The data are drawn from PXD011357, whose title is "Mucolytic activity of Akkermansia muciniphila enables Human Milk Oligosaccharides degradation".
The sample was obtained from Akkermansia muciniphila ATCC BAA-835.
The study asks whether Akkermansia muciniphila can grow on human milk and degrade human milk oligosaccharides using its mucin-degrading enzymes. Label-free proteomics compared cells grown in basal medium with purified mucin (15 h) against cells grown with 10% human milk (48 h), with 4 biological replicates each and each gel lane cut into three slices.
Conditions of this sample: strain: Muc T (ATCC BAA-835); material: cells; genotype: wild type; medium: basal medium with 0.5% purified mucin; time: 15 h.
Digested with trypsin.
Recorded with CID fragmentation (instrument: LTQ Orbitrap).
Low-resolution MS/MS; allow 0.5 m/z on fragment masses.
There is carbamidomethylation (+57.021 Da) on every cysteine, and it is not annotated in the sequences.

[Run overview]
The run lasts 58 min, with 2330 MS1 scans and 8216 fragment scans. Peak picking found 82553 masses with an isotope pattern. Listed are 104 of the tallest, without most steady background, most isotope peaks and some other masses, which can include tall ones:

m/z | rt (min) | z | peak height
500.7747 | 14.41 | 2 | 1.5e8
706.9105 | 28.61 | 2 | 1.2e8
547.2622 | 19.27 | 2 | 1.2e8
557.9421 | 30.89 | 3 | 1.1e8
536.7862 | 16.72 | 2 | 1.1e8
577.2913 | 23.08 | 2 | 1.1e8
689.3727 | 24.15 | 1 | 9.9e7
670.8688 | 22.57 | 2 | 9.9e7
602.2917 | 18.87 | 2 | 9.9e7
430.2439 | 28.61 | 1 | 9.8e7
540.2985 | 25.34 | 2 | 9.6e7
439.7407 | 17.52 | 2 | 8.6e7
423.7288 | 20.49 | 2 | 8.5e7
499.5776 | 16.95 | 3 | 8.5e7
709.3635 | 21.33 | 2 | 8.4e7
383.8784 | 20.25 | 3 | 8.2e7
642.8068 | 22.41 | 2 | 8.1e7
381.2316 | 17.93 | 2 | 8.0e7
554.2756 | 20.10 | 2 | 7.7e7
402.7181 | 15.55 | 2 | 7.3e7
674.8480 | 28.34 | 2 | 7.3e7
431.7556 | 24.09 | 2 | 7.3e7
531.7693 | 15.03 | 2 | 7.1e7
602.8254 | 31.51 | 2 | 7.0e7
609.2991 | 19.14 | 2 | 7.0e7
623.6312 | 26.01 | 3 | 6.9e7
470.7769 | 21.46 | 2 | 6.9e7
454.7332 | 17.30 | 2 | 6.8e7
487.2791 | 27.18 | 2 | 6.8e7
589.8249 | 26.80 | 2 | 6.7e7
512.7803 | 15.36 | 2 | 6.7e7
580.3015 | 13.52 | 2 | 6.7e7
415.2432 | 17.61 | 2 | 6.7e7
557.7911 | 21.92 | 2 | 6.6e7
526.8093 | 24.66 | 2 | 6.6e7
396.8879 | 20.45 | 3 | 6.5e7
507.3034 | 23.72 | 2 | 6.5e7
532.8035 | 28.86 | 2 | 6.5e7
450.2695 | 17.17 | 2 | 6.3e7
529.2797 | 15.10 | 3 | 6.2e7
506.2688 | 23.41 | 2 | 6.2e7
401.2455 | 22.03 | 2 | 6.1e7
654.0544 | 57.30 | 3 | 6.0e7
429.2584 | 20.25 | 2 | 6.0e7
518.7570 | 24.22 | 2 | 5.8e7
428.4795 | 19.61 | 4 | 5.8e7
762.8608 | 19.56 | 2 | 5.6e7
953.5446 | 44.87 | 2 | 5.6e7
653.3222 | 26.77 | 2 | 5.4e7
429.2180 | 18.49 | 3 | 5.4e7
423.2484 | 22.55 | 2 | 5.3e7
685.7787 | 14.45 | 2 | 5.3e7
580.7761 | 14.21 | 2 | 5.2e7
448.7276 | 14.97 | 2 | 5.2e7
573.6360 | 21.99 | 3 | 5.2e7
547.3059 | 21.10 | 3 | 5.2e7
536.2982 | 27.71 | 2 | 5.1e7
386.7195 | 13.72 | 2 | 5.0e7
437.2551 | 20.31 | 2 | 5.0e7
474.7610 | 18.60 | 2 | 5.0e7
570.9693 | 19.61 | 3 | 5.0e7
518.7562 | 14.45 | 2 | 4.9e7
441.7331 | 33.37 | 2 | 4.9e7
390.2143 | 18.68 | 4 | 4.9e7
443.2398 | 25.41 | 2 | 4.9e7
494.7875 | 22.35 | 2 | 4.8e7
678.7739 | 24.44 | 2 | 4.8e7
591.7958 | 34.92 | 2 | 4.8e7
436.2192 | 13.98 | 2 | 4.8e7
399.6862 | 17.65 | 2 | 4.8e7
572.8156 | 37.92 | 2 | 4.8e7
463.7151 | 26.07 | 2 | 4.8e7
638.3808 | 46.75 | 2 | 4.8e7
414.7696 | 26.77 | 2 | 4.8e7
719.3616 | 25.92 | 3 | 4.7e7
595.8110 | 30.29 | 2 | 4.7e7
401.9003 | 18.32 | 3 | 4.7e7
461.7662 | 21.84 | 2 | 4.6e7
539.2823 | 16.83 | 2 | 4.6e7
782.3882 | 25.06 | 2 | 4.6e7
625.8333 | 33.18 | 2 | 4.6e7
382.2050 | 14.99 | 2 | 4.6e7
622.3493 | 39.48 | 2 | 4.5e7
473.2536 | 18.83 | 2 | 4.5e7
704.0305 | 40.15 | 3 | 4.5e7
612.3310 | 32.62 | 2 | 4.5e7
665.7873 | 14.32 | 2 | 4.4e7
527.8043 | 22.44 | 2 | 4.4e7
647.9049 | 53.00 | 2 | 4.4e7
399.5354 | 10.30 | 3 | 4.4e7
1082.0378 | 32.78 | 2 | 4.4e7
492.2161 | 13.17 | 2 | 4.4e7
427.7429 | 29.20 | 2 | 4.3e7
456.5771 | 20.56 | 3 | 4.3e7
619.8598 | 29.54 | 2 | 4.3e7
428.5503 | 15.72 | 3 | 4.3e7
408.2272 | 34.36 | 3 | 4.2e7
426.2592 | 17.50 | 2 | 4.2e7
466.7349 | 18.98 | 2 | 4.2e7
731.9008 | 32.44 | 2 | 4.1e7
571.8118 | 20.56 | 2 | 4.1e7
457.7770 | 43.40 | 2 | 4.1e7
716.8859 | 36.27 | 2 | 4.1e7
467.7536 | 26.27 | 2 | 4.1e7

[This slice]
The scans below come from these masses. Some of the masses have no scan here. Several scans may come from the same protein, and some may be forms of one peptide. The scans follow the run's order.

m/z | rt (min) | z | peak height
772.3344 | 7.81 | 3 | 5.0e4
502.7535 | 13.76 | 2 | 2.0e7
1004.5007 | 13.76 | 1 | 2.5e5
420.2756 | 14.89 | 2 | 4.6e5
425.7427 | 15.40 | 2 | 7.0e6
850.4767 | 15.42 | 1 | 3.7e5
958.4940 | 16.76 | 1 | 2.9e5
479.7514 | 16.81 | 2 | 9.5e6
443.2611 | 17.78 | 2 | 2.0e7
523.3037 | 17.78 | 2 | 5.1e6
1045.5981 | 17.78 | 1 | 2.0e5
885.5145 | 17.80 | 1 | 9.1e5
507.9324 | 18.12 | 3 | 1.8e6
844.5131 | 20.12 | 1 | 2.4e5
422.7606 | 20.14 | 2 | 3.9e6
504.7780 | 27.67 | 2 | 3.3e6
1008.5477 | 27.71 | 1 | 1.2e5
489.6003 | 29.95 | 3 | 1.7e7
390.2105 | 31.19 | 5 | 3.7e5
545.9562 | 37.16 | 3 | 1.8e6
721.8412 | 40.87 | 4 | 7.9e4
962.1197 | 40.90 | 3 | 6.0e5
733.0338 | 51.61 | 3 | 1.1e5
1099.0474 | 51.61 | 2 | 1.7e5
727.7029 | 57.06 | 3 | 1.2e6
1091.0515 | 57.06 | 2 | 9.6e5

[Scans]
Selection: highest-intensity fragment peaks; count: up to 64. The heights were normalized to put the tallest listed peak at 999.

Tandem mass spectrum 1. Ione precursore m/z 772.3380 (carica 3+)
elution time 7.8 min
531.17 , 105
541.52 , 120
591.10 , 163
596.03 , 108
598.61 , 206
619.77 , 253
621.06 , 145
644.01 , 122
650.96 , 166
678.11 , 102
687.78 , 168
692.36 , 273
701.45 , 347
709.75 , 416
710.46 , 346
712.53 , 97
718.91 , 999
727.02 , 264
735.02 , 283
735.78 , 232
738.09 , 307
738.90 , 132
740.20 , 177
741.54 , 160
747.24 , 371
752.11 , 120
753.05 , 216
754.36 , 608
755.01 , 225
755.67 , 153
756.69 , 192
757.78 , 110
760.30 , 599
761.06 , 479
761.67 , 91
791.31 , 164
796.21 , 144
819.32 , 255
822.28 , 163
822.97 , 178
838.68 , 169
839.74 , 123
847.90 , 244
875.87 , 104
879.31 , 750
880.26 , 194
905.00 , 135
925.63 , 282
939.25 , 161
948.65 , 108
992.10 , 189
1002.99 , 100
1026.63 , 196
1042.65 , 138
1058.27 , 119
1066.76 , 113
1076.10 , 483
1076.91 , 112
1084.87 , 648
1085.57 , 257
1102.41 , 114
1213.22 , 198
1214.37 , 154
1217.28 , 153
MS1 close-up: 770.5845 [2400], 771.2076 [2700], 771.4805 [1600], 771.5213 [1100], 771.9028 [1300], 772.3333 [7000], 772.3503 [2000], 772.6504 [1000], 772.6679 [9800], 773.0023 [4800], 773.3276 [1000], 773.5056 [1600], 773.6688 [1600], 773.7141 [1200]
Interpretation: not identified

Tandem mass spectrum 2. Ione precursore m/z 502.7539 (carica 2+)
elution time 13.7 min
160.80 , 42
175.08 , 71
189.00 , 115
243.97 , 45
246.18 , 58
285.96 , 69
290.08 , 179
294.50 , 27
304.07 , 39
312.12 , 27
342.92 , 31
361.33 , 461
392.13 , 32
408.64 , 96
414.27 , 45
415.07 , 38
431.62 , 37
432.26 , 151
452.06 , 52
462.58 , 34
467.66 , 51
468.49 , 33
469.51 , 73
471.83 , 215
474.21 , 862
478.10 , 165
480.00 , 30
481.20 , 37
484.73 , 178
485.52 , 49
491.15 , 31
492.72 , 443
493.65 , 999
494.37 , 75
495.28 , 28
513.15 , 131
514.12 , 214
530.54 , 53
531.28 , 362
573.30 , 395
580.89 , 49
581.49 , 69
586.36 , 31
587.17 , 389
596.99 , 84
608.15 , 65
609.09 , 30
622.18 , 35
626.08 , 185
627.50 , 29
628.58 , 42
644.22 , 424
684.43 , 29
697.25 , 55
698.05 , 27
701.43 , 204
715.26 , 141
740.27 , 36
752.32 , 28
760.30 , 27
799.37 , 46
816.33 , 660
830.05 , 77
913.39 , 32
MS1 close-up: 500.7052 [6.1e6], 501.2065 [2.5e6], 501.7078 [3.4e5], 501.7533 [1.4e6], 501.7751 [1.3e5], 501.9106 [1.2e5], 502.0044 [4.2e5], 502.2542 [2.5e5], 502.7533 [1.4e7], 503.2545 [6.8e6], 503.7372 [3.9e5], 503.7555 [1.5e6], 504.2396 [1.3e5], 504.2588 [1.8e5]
Interpretation: TSDQVLADR
Est. probability: 99%
Source protein: Small ribosomal subunit protein uS5 (rpsE, A0A2N8I790)
Labelled peaks: 175.08: y1+; 189.00: b2+; 285.96: b3-H2O+; 290.08: y2+; 304.07: b3+; 408.64: y7++; 432.26: b4+; 474.21: y4+; 493.65: precursor-H2O++; 513.15: b5-H2O+; 514.12: b5-NH3+; 531.28: b5+; 573.30: y5+; 644.22: b6+; 697.25: b7-H2O+; 698.05: b7-H2O+ iso1; 701.43: y6+; 715.26: b7+; 799.37: y7-NH3+; 816.33: y7+

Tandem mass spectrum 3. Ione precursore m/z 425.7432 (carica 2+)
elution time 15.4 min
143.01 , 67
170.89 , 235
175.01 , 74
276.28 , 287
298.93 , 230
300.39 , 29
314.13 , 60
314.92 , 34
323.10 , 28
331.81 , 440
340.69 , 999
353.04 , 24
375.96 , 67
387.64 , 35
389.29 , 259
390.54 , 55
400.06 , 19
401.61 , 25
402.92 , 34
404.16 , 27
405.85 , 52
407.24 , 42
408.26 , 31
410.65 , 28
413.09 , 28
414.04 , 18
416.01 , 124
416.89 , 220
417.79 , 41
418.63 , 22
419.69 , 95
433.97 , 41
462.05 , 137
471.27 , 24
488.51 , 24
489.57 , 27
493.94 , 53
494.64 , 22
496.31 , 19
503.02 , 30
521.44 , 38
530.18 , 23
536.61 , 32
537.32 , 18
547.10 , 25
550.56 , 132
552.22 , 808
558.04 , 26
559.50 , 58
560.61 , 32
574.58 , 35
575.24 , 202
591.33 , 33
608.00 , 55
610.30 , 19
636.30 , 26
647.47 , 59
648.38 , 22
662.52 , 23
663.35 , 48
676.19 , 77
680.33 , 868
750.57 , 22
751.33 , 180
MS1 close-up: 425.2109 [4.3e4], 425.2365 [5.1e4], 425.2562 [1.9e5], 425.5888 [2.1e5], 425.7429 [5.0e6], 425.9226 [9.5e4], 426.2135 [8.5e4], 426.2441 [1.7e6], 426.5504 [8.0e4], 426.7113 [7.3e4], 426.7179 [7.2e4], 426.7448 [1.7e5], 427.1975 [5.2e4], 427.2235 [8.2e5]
Interpretation: VAQYLTR
Est. probability: 99%
Source protein: 6-phosphofructokinase (Amuc_0210, B2UMA5)
Labelled peaks: 143.01: a2+; 170.89: b2+; 175.01: y1+; 276.28: y2+; 298.93: b3+; 331.81: y5-H2O++; 340.69: y5++; 389.29: y3+; 416.89: precursor-H2O++; 462.05: b4+; 552.22: y4+; 575.24: b5+; 676.19: b6+; 680.33: y5+; 751.33: y6+

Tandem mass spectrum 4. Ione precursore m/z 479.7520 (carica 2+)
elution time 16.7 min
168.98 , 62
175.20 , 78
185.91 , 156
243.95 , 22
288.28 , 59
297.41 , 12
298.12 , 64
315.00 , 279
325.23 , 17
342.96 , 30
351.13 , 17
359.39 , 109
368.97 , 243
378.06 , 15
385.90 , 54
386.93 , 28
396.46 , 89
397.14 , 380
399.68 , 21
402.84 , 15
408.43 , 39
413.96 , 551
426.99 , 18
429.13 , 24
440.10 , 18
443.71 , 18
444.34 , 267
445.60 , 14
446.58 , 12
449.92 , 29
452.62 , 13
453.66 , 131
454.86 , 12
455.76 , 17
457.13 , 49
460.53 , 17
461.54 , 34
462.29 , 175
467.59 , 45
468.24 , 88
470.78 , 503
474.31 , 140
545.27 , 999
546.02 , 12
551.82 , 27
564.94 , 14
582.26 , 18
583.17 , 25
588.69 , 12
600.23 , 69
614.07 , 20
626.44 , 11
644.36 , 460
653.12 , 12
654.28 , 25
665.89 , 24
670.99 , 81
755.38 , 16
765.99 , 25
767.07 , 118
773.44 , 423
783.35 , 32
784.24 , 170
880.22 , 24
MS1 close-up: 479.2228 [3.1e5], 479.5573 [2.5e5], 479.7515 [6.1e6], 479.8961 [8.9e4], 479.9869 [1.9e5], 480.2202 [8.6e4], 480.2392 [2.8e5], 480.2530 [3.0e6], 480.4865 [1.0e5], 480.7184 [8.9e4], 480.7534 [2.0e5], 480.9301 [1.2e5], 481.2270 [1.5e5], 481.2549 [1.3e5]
Interpretation: ANEVADAIR
Est. probability: 99%
Source protein: Small ribosomal subunit protein uS5 (rpsE, A0A2N8I790)
Labelled peaks: 168.98: b2-NH3+; 175.20: y1+; 185.91: b2+; 288.28: y2+; 298.12: b3-NH3+; 315.00: b3+; 359.39: y3+; 397.14: b4-NH3+; 413.96: b4+; 444.34: y8++; 468.24: b5-NH3+; 470.78: precursor-H2O++; 474.31: y4+; 545.27: y5+; 583.17: b6-NH3+; 600.23: b6+; 644.36: y6+; 654.28: b7-NH3+; 773.44: y7+; 784.24: b8+

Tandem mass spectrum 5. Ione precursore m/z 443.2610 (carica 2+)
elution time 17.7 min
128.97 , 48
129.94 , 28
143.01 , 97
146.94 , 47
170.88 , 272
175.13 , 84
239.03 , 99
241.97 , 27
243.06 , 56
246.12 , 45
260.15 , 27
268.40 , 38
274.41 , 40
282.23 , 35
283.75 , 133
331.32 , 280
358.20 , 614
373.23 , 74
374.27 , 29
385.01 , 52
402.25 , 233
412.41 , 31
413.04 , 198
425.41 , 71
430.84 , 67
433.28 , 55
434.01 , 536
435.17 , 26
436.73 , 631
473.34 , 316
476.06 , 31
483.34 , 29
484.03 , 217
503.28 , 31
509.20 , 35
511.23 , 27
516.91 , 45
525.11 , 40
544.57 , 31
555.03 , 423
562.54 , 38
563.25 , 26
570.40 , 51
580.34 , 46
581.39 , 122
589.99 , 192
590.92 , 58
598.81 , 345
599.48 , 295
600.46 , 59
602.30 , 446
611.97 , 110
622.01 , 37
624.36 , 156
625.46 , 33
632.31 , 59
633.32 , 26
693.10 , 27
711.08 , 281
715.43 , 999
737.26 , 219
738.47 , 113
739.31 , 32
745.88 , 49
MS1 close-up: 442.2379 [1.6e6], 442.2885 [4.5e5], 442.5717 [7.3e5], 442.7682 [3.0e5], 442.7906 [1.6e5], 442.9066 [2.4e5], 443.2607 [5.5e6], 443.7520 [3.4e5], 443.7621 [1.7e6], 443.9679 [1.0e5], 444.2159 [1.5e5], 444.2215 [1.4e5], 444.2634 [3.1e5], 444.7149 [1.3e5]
Interpretation: AVLEAAGVR
Est. probability: 99%
Source protein: Small ribosomal subunit protein uS5 (rpsE, A0A2N8I790)
Labelled peaks: 143.01: a2+; 170.88: b2+; 175.13: y1+; 358.20: y7++; 402.25: y4+; 413.04: b4+; 434.01: precursor-H2O++; 473.34: y5+; 484.03: b5+; 555.03: b6+; 602.30: y6+; 611.97: b7+; 711.08: b8+; 715.43: y7+

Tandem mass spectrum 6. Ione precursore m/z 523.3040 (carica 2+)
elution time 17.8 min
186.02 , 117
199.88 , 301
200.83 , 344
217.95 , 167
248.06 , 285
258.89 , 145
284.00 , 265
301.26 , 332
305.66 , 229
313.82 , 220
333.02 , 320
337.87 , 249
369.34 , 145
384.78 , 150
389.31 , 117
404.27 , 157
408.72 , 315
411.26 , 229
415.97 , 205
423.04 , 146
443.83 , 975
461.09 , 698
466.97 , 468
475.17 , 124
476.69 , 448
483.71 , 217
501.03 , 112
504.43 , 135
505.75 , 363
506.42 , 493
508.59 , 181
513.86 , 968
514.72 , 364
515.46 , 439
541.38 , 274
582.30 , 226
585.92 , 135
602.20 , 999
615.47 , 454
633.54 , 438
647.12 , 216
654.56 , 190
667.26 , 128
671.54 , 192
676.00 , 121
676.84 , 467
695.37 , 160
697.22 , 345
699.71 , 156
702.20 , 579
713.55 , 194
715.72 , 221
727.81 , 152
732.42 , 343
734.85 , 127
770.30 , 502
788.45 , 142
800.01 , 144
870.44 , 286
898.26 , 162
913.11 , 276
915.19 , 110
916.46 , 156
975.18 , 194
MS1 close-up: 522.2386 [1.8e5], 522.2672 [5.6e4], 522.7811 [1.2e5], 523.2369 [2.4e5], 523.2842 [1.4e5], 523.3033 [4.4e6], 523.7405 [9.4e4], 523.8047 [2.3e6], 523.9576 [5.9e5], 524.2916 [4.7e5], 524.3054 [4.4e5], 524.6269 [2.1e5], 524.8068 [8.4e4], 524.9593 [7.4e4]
Interpretation: SIIVATGASAR
Est. probability: 98%
Source protein: Thioredoxin reductase (Amuc_1269, B2URK9)
Labelled peaks: 200.83: b2+; 333.02: y3+; 404.27: y4+; 461.09: y5+; 513.86: precursor-H2O++; 695.37: b8-H2O+; 732.42: y8+

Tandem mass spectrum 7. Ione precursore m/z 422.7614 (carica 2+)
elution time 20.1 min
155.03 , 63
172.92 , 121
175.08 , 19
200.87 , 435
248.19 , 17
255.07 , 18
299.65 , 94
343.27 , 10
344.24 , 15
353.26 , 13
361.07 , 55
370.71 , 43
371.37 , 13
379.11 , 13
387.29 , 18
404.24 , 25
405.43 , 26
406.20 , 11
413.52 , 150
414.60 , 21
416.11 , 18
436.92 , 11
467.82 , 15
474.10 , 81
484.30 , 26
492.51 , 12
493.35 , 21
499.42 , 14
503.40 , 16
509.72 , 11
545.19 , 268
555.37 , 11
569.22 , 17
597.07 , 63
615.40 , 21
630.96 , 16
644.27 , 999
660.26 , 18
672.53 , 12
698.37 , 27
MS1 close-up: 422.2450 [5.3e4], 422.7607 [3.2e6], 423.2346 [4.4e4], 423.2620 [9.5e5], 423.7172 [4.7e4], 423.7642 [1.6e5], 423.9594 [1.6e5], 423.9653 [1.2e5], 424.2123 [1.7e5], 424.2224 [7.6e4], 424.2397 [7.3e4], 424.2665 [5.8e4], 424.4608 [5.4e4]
Interpretation: AEVALITK
Est. probability: 99%
Source protein: Ribosome-binding ATPase YchF (ychF, B2UNH1)
Labelled peaks: 172.92: a2+; 200.87: b2+; 361.07: y3+; 413.52: precursor-H2O++; 474.10: y4+; 484.30: b5+; 545.19: y5+; 597.07: b6+; 644.27: y6+; 698.37: b7+

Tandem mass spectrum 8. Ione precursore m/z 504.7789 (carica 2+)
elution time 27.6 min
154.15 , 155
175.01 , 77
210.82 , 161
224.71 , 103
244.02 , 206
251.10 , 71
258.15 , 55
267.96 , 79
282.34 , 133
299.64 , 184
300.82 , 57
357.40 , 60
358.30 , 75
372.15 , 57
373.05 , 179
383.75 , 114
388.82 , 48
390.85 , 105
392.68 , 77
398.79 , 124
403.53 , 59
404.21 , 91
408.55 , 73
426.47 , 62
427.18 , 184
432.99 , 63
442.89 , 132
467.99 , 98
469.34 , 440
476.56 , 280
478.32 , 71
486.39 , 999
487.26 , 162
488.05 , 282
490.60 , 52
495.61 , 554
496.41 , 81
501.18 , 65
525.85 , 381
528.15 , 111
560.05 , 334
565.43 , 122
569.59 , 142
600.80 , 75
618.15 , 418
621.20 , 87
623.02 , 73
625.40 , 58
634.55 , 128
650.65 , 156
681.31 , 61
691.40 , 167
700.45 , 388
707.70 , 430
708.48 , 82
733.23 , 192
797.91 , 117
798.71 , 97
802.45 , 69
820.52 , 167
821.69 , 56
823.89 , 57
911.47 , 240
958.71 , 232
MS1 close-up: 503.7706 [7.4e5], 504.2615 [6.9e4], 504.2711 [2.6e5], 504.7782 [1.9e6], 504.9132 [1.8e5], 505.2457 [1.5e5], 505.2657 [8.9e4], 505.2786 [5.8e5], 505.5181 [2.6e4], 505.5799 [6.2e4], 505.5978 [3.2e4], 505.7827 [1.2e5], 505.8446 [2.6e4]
Interpretation: STLFNAVTR
Est. probability: 98%
Source protein: Ribosome-binding ATPase YchF (ychF, B2UNH1)
Labelled peaks: 175.01: y1+; 258.15: y2-H2O+; 358.30: y3-NH3+; 495.61: precursor-H2O++; 560.05: y5+; 707.70: y6+; 733.23: b7+; 802.45: y7-H2O+; 820.52: y7+; 821.69: y7+ iso1

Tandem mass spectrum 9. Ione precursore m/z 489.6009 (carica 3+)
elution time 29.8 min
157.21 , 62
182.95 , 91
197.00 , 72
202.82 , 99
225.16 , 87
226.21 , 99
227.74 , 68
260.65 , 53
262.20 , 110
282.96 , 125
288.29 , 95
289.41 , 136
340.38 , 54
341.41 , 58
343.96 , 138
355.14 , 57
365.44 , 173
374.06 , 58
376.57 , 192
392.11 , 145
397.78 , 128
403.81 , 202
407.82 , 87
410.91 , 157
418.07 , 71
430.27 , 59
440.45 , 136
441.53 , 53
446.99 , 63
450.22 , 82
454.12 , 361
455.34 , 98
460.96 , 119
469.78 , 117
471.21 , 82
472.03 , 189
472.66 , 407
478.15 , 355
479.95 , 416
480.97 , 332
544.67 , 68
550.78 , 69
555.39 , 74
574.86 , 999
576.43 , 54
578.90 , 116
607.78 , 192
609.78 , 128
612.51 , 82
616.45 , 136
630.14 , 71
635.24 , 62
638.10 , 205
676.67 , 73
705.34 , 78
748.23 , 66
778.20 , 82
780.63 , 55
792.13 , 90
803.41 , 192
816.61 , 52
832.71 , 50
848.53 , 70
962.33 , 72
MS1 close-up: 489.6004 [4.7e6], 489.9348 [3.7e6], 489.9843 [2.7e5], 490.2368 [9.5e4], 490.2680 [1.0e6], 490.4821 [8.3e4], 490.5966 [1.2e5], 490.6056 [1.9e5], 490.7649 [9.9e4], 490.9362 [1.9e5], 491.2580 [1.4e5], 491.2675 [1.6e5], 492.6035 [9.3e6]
Interpretation: unidentified

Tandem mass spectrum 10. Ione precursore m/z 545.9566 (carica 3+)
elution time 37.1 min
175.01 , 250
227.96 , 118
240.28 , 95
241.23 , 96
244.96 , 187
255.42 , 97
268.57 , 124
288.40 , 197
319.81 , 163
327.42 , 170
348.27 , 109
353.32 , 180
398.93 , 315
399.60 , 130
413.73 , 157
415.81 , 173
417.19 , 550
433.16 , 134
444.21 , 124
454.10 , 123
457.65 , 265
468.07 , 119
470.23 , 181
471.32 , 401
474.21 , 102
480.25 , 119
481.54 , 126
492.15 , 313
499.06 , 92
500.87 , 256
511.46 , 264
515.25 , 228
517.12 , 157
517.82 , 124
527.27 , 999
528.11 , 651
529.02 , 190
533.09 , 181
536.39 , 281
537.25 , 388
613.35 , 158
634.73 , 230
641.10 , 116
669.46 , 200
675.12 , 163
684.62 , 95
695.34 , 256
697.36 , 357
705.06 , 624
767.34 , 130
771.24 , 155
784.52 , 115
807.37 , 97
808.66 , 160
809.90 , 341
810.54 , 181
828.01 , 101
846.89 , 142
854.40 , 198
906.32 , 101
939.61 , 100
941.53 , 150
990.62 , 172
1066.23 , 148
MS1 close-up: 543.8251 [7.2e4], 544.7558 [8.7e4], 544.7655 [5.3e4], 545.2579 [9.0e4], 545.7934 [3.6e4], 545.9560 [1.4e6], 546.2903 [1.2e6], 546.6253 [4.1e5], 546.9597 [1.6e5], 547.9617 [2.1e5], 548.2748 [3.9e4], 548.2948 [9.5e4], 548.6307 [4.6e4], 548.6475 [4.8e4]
Interpretation: NIDKLIIMGGDGSFR
Est. probability: 99%
Source protein: 6-phosphofructokinase (Amuc_0210, B2UMA5)
Labelled peaks: 175.01: y1+; 227.96: b2+; 319.81: y6++; 348.27: y7++; 413.73: y8++; 470.23: y9++; 471.32: b4+ or b8++; 695.34: y7+; 697.36: b6+; 705.06: y13++; 810.54: b7+; 939.61: y9+; 941.53: b8+

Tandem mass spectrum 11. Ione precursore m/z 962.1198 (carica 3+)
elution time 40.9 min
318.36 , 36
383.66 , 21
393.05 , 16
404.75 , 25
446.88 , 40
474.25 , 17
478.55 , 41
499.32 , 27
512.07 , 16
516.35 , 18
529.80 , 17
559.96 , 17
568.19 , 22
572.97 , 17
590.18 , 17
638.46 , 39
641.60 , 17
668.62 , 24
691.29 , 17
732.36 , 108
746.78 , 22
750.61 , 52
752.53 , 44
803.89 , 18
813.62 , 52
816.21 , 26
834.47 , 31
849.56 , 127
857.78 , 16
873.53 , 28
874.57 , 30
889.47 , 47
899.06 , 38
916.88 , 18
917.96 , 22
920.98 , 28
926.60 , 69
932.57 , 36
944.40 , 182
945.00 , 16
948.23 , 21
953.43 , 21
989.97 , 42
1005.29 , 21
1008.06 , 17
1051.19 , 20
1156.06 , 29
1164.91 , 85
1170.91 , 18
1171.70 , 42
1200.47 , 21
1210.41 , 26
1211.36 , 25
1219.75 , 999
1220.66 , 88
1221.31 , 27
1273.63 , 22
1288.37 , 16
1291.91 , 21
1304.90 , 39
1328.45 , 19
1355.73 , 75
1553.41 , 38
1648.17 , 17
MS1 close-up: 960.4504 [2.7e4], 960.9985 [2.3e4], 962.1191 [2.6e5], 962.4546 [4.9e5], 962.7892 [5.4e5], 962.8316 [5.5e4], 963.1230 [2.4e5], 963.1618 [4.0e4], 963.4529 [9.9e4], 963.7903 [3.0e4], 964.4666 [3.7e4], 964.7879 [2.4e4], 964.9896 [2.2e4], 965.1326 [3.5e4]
Interpretation: YLGIPGEEGLVGHGLTACATCDGAFYR
Est. probability: 90%
Source protein: Thioredoxin reductase (Amuc_1269, B2URK9)
Labelled peaks: 989.97: b20-H2O++; 1156.06: b23-H2O++; 1164.91: b23++; 1200.47: b24++; 1219.75: y23++; 1355.73: b26++

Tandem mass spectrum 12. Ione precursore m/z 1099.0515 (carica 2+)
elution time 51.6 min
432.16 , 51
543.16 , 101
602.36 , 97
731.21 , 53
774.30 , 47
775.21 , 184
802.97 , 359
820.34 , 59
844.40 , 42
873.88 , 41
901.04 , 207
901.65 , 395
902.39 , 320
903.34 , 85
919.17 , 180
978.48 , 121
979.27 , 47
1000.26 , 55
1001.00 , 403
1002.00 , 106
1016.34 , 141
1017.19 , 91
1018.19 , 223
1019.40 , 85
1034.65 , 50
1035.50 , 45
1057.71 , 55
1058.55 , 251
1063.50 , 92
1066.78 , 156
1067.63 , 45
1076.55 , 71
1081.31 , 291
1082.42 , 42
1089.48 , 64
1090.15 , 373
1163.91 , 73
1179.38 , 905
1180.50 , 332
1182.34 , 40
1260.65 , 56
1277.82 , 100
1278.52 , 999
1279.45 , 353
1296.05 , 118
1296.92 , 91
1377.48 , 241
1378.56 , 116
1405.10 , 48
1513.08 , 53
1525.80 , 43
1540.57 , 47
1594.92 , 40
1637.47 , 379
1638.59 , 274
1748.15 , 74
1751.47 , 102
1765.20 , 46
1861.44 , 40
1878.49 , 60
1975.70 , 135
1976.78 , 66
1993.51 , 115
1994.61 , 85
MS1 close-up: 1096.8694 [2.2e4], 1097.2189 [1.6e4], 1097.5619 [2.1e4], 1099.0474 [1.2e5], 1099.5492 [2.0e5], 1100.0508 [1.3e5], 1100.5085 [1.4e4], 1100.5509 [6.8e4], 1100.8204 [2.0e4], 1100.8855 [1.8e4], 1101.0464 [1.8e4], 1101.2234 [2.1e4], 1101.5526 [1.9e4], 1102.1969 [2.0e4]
Interpretation: QLGM(ox)NPYVVYDGLEGLIDGK
Est. probability: 99%
Source protein: 6-phosphofructokinase (Amuc_0210, B2UMA5)
Labelled peaks: 432.16: y4+; 543.16: b5-NH3+; 602.36: y6+; 731.21: y7+; 802.97: b7-NH3+; 820.34: b7+; 844.40: y8+; 901.04: b8-H2O+ or y9+; 919.17: b8+; 978.48: y18++; 1000.26: b9-H2O+; 1016.34: y10+; 1017.19: y10+ iso1; 1018.19: b9+; 1034.65: y19++; 1090.15: precursor-H2O++; 1179.38: y11+; 1180.50: y11+ iso1; 1278.52: y12+; 1279.45: y12+ iso1; 1377.48: y13+; 1378.56: y13+ iso1; 1540.57: y14+; 1637.47: y15+; 1638.59: y15+ iso1; 1751.47: y16+; 1878.49: b17+; 1975.70: b18-H2O+; 1993.51: b18+; 1994.61: b18+ iso1

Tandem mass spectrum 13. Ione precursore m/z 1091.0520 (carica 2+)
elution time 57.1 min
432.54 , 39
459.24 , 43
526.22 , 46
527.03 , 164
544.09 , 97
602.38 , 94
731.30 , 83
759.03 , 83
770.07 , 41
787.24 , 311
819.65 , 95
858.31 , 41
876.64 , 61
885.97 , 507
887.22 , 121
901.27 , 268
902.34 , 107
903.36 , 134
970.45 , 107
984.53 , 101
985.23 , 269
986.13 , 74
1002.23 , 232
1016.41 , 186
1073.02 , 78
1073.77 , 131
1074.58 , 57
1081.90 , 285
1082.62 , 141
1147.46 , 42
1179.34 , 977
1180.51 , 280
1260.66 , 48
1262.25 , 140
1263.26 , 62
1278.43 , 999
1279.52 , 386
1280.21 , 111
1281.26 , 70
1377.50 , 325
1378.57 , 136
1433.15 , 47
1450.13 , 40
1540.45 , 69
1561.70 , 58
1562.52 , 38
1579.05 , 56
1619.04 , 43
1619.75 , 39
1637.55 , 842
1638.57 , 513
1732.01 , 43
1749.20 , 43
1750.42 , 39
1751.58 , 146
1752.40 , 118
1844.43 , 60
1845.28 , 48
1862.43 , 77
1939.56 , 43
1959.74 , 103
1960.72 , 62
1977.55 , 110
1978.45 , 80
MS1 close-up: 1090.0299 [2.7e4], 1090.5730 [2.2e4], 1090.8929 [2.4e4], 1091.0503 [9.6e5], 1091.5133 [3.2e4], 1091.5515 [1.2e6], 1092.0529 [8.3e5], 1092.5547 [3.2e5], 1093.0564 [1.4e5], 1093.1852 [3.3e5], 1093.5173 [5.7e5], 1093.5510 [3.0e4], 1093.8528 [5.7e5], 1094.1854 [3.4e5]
Relative to scan 12, this peptide measures about 16.00 Da lighter. Recurring here: scan 12's y7+, y10+, y11+, y12+, y13+, y14+, y15+ and y16+. Moved by the same mass, divided by the ion's charge: that scan's b8+ to 903.36, b9+ to 1002.23, b18+ to 1977.55, y18++ to 970.45.
Interpretation: QLGMNPYVVYDGLEGLIDGK
Est. probability: 99%
Source protein: 6-phosphofructokinase (Amuc_0210, B2UMA5)
Labelled peaks: 527.03: b5-NH3+; 544.09: b5+; 602.38: y6+; 731.30: y7+; 787.24: b7-NH3+; 819.65: y15++; 901.27: y9+; 902.34: y9+ iso1; 903.36: b8+; 970.45: y18++; 985.23: b9-NH3+; 986.13: b9-NH3+ iso1; 1002.23: b9+; 1016.41: y10+; 1081.90: precursor-H2O++; 1082.62: precursor-NH3++; 1147.46: b10-H2O+; 1179.34: y11+; 1180.51: y11+ iso1; 1262.25: b11-H2O+; 1278.43: y12+; 1279.52: y12+ iso1; 1280.21: b11+; 1281.26: b11+ iso1; 1377.50: y13+; 1378.57: y13+ iso1; 1540.45: y14+; 1561.70: b14-H2O+; 1637.55: y15+; 1638.57: y15+ iso1; 1751.58: y16+; 1752.40: y16+ iso1; 1939.56: y18+; 1959.74: b18-H2O+; 1977.55: b18+; 1978.45: b18+ iso1

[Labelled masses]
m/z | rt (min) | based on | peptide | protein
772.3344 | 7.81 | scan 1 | not assigned | -
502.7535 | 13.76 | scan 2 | TSDQVLADR | rpsE
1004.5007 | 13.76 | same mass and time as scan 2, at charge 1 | TSDQVLADR | rpsE
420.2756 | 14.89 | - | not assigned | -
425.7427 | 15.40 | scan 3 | VAQYLTR | 6-phosphofructokinase (B2UMA5)
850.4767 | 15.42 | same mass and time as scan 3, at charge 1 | VAQYLTR | 6-phosphofructokinase (B2UMA5)
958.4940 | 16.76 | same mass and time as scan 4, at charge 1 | ANEVADAIR | rpsE
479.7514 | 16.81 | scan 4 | ANEVADAIR | rpsE
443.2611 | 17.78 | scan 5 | AVLEAAGVR | rpsE
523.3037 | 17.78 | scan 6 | SIIVATGASAR | Thioredoxin reductase (B2URK9)
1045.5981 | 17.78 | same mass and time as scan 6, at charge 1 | SIIVATGASAR | Thioredoxin reductase (B2URK9)
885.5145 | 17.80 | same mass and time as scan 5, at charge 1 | AVLEAAGVR | rpsE
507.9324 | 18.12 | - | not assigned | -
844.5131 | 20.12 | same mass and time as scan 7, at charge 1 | AEVALITK | ychF
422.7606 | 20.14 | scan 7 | AEVALITK | ychF
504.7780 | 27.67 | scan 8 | STLFNAVTR | ychF
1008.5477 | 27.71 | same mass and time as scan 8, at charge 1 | STLFNAVTR | ychF
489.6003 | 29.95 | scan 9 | not assigned | -
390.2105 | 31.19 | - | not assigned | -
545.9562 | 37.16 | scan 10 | NIDKLIIMGGDGSFR | 6-phosphofructokinase (B2UMA5)
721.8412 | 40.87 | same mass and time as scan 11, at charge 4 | YLGIPGEEGLVGHGLTACATCDGAFYR | Thioredoxin reductase (B2URK9)
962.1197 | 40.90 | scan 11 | YLGIPGEEGLVGHGLTACATCDGAFYR | Thioredoxin reductase (B2URK9)
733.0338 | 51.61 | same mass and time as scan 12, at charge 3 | QLGM(ox)NPYVVYDGLEGLIDGK | 6-phosphofructokinase (B2UMA5)
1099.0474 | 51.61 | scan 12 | QLGM(ox)NPYVVYDGLEGLIDGK | 6-phosphofructokinase (B2UMA5)
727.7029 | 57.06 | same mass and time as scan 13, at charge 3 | QLGMNPYVVYDGLEGLIDGK | 6-phosphofructokinase (B2UMA5)
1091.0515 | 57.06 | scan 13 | QLGMNPYVVYDGLEGLIDGK | 6-phosphofructokinase (B2UMA5)

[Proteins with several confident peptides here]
- Scans 2, 4 and 5: 3 peptides of Small ribosomal subunit protein uS5 (rpsE, A0A2N8I790). These scans cover residues 108-116, 168-176 and 204-212 of its 220 residues.
- Scans 3, 10, 12 and 13: 3 peptides of 6-phosphofructokinase (Amuc_0210, B2UMA5). These scans cover residues 29-48, 93-107 and 227-233 of its 320 residues.
- Scans 6 and 11: 2 peptides of Thioredoxin reductase (Amuc_1269, B2URK9). These scans cover residues 106-143 of its 309 residues.
- Scans 7 and 8: 2 peptides of Ribosome-binding ATPase YchF (ychF, B2UNH1). These scans cover residues 15-23 and 160-167 of its 373 residues.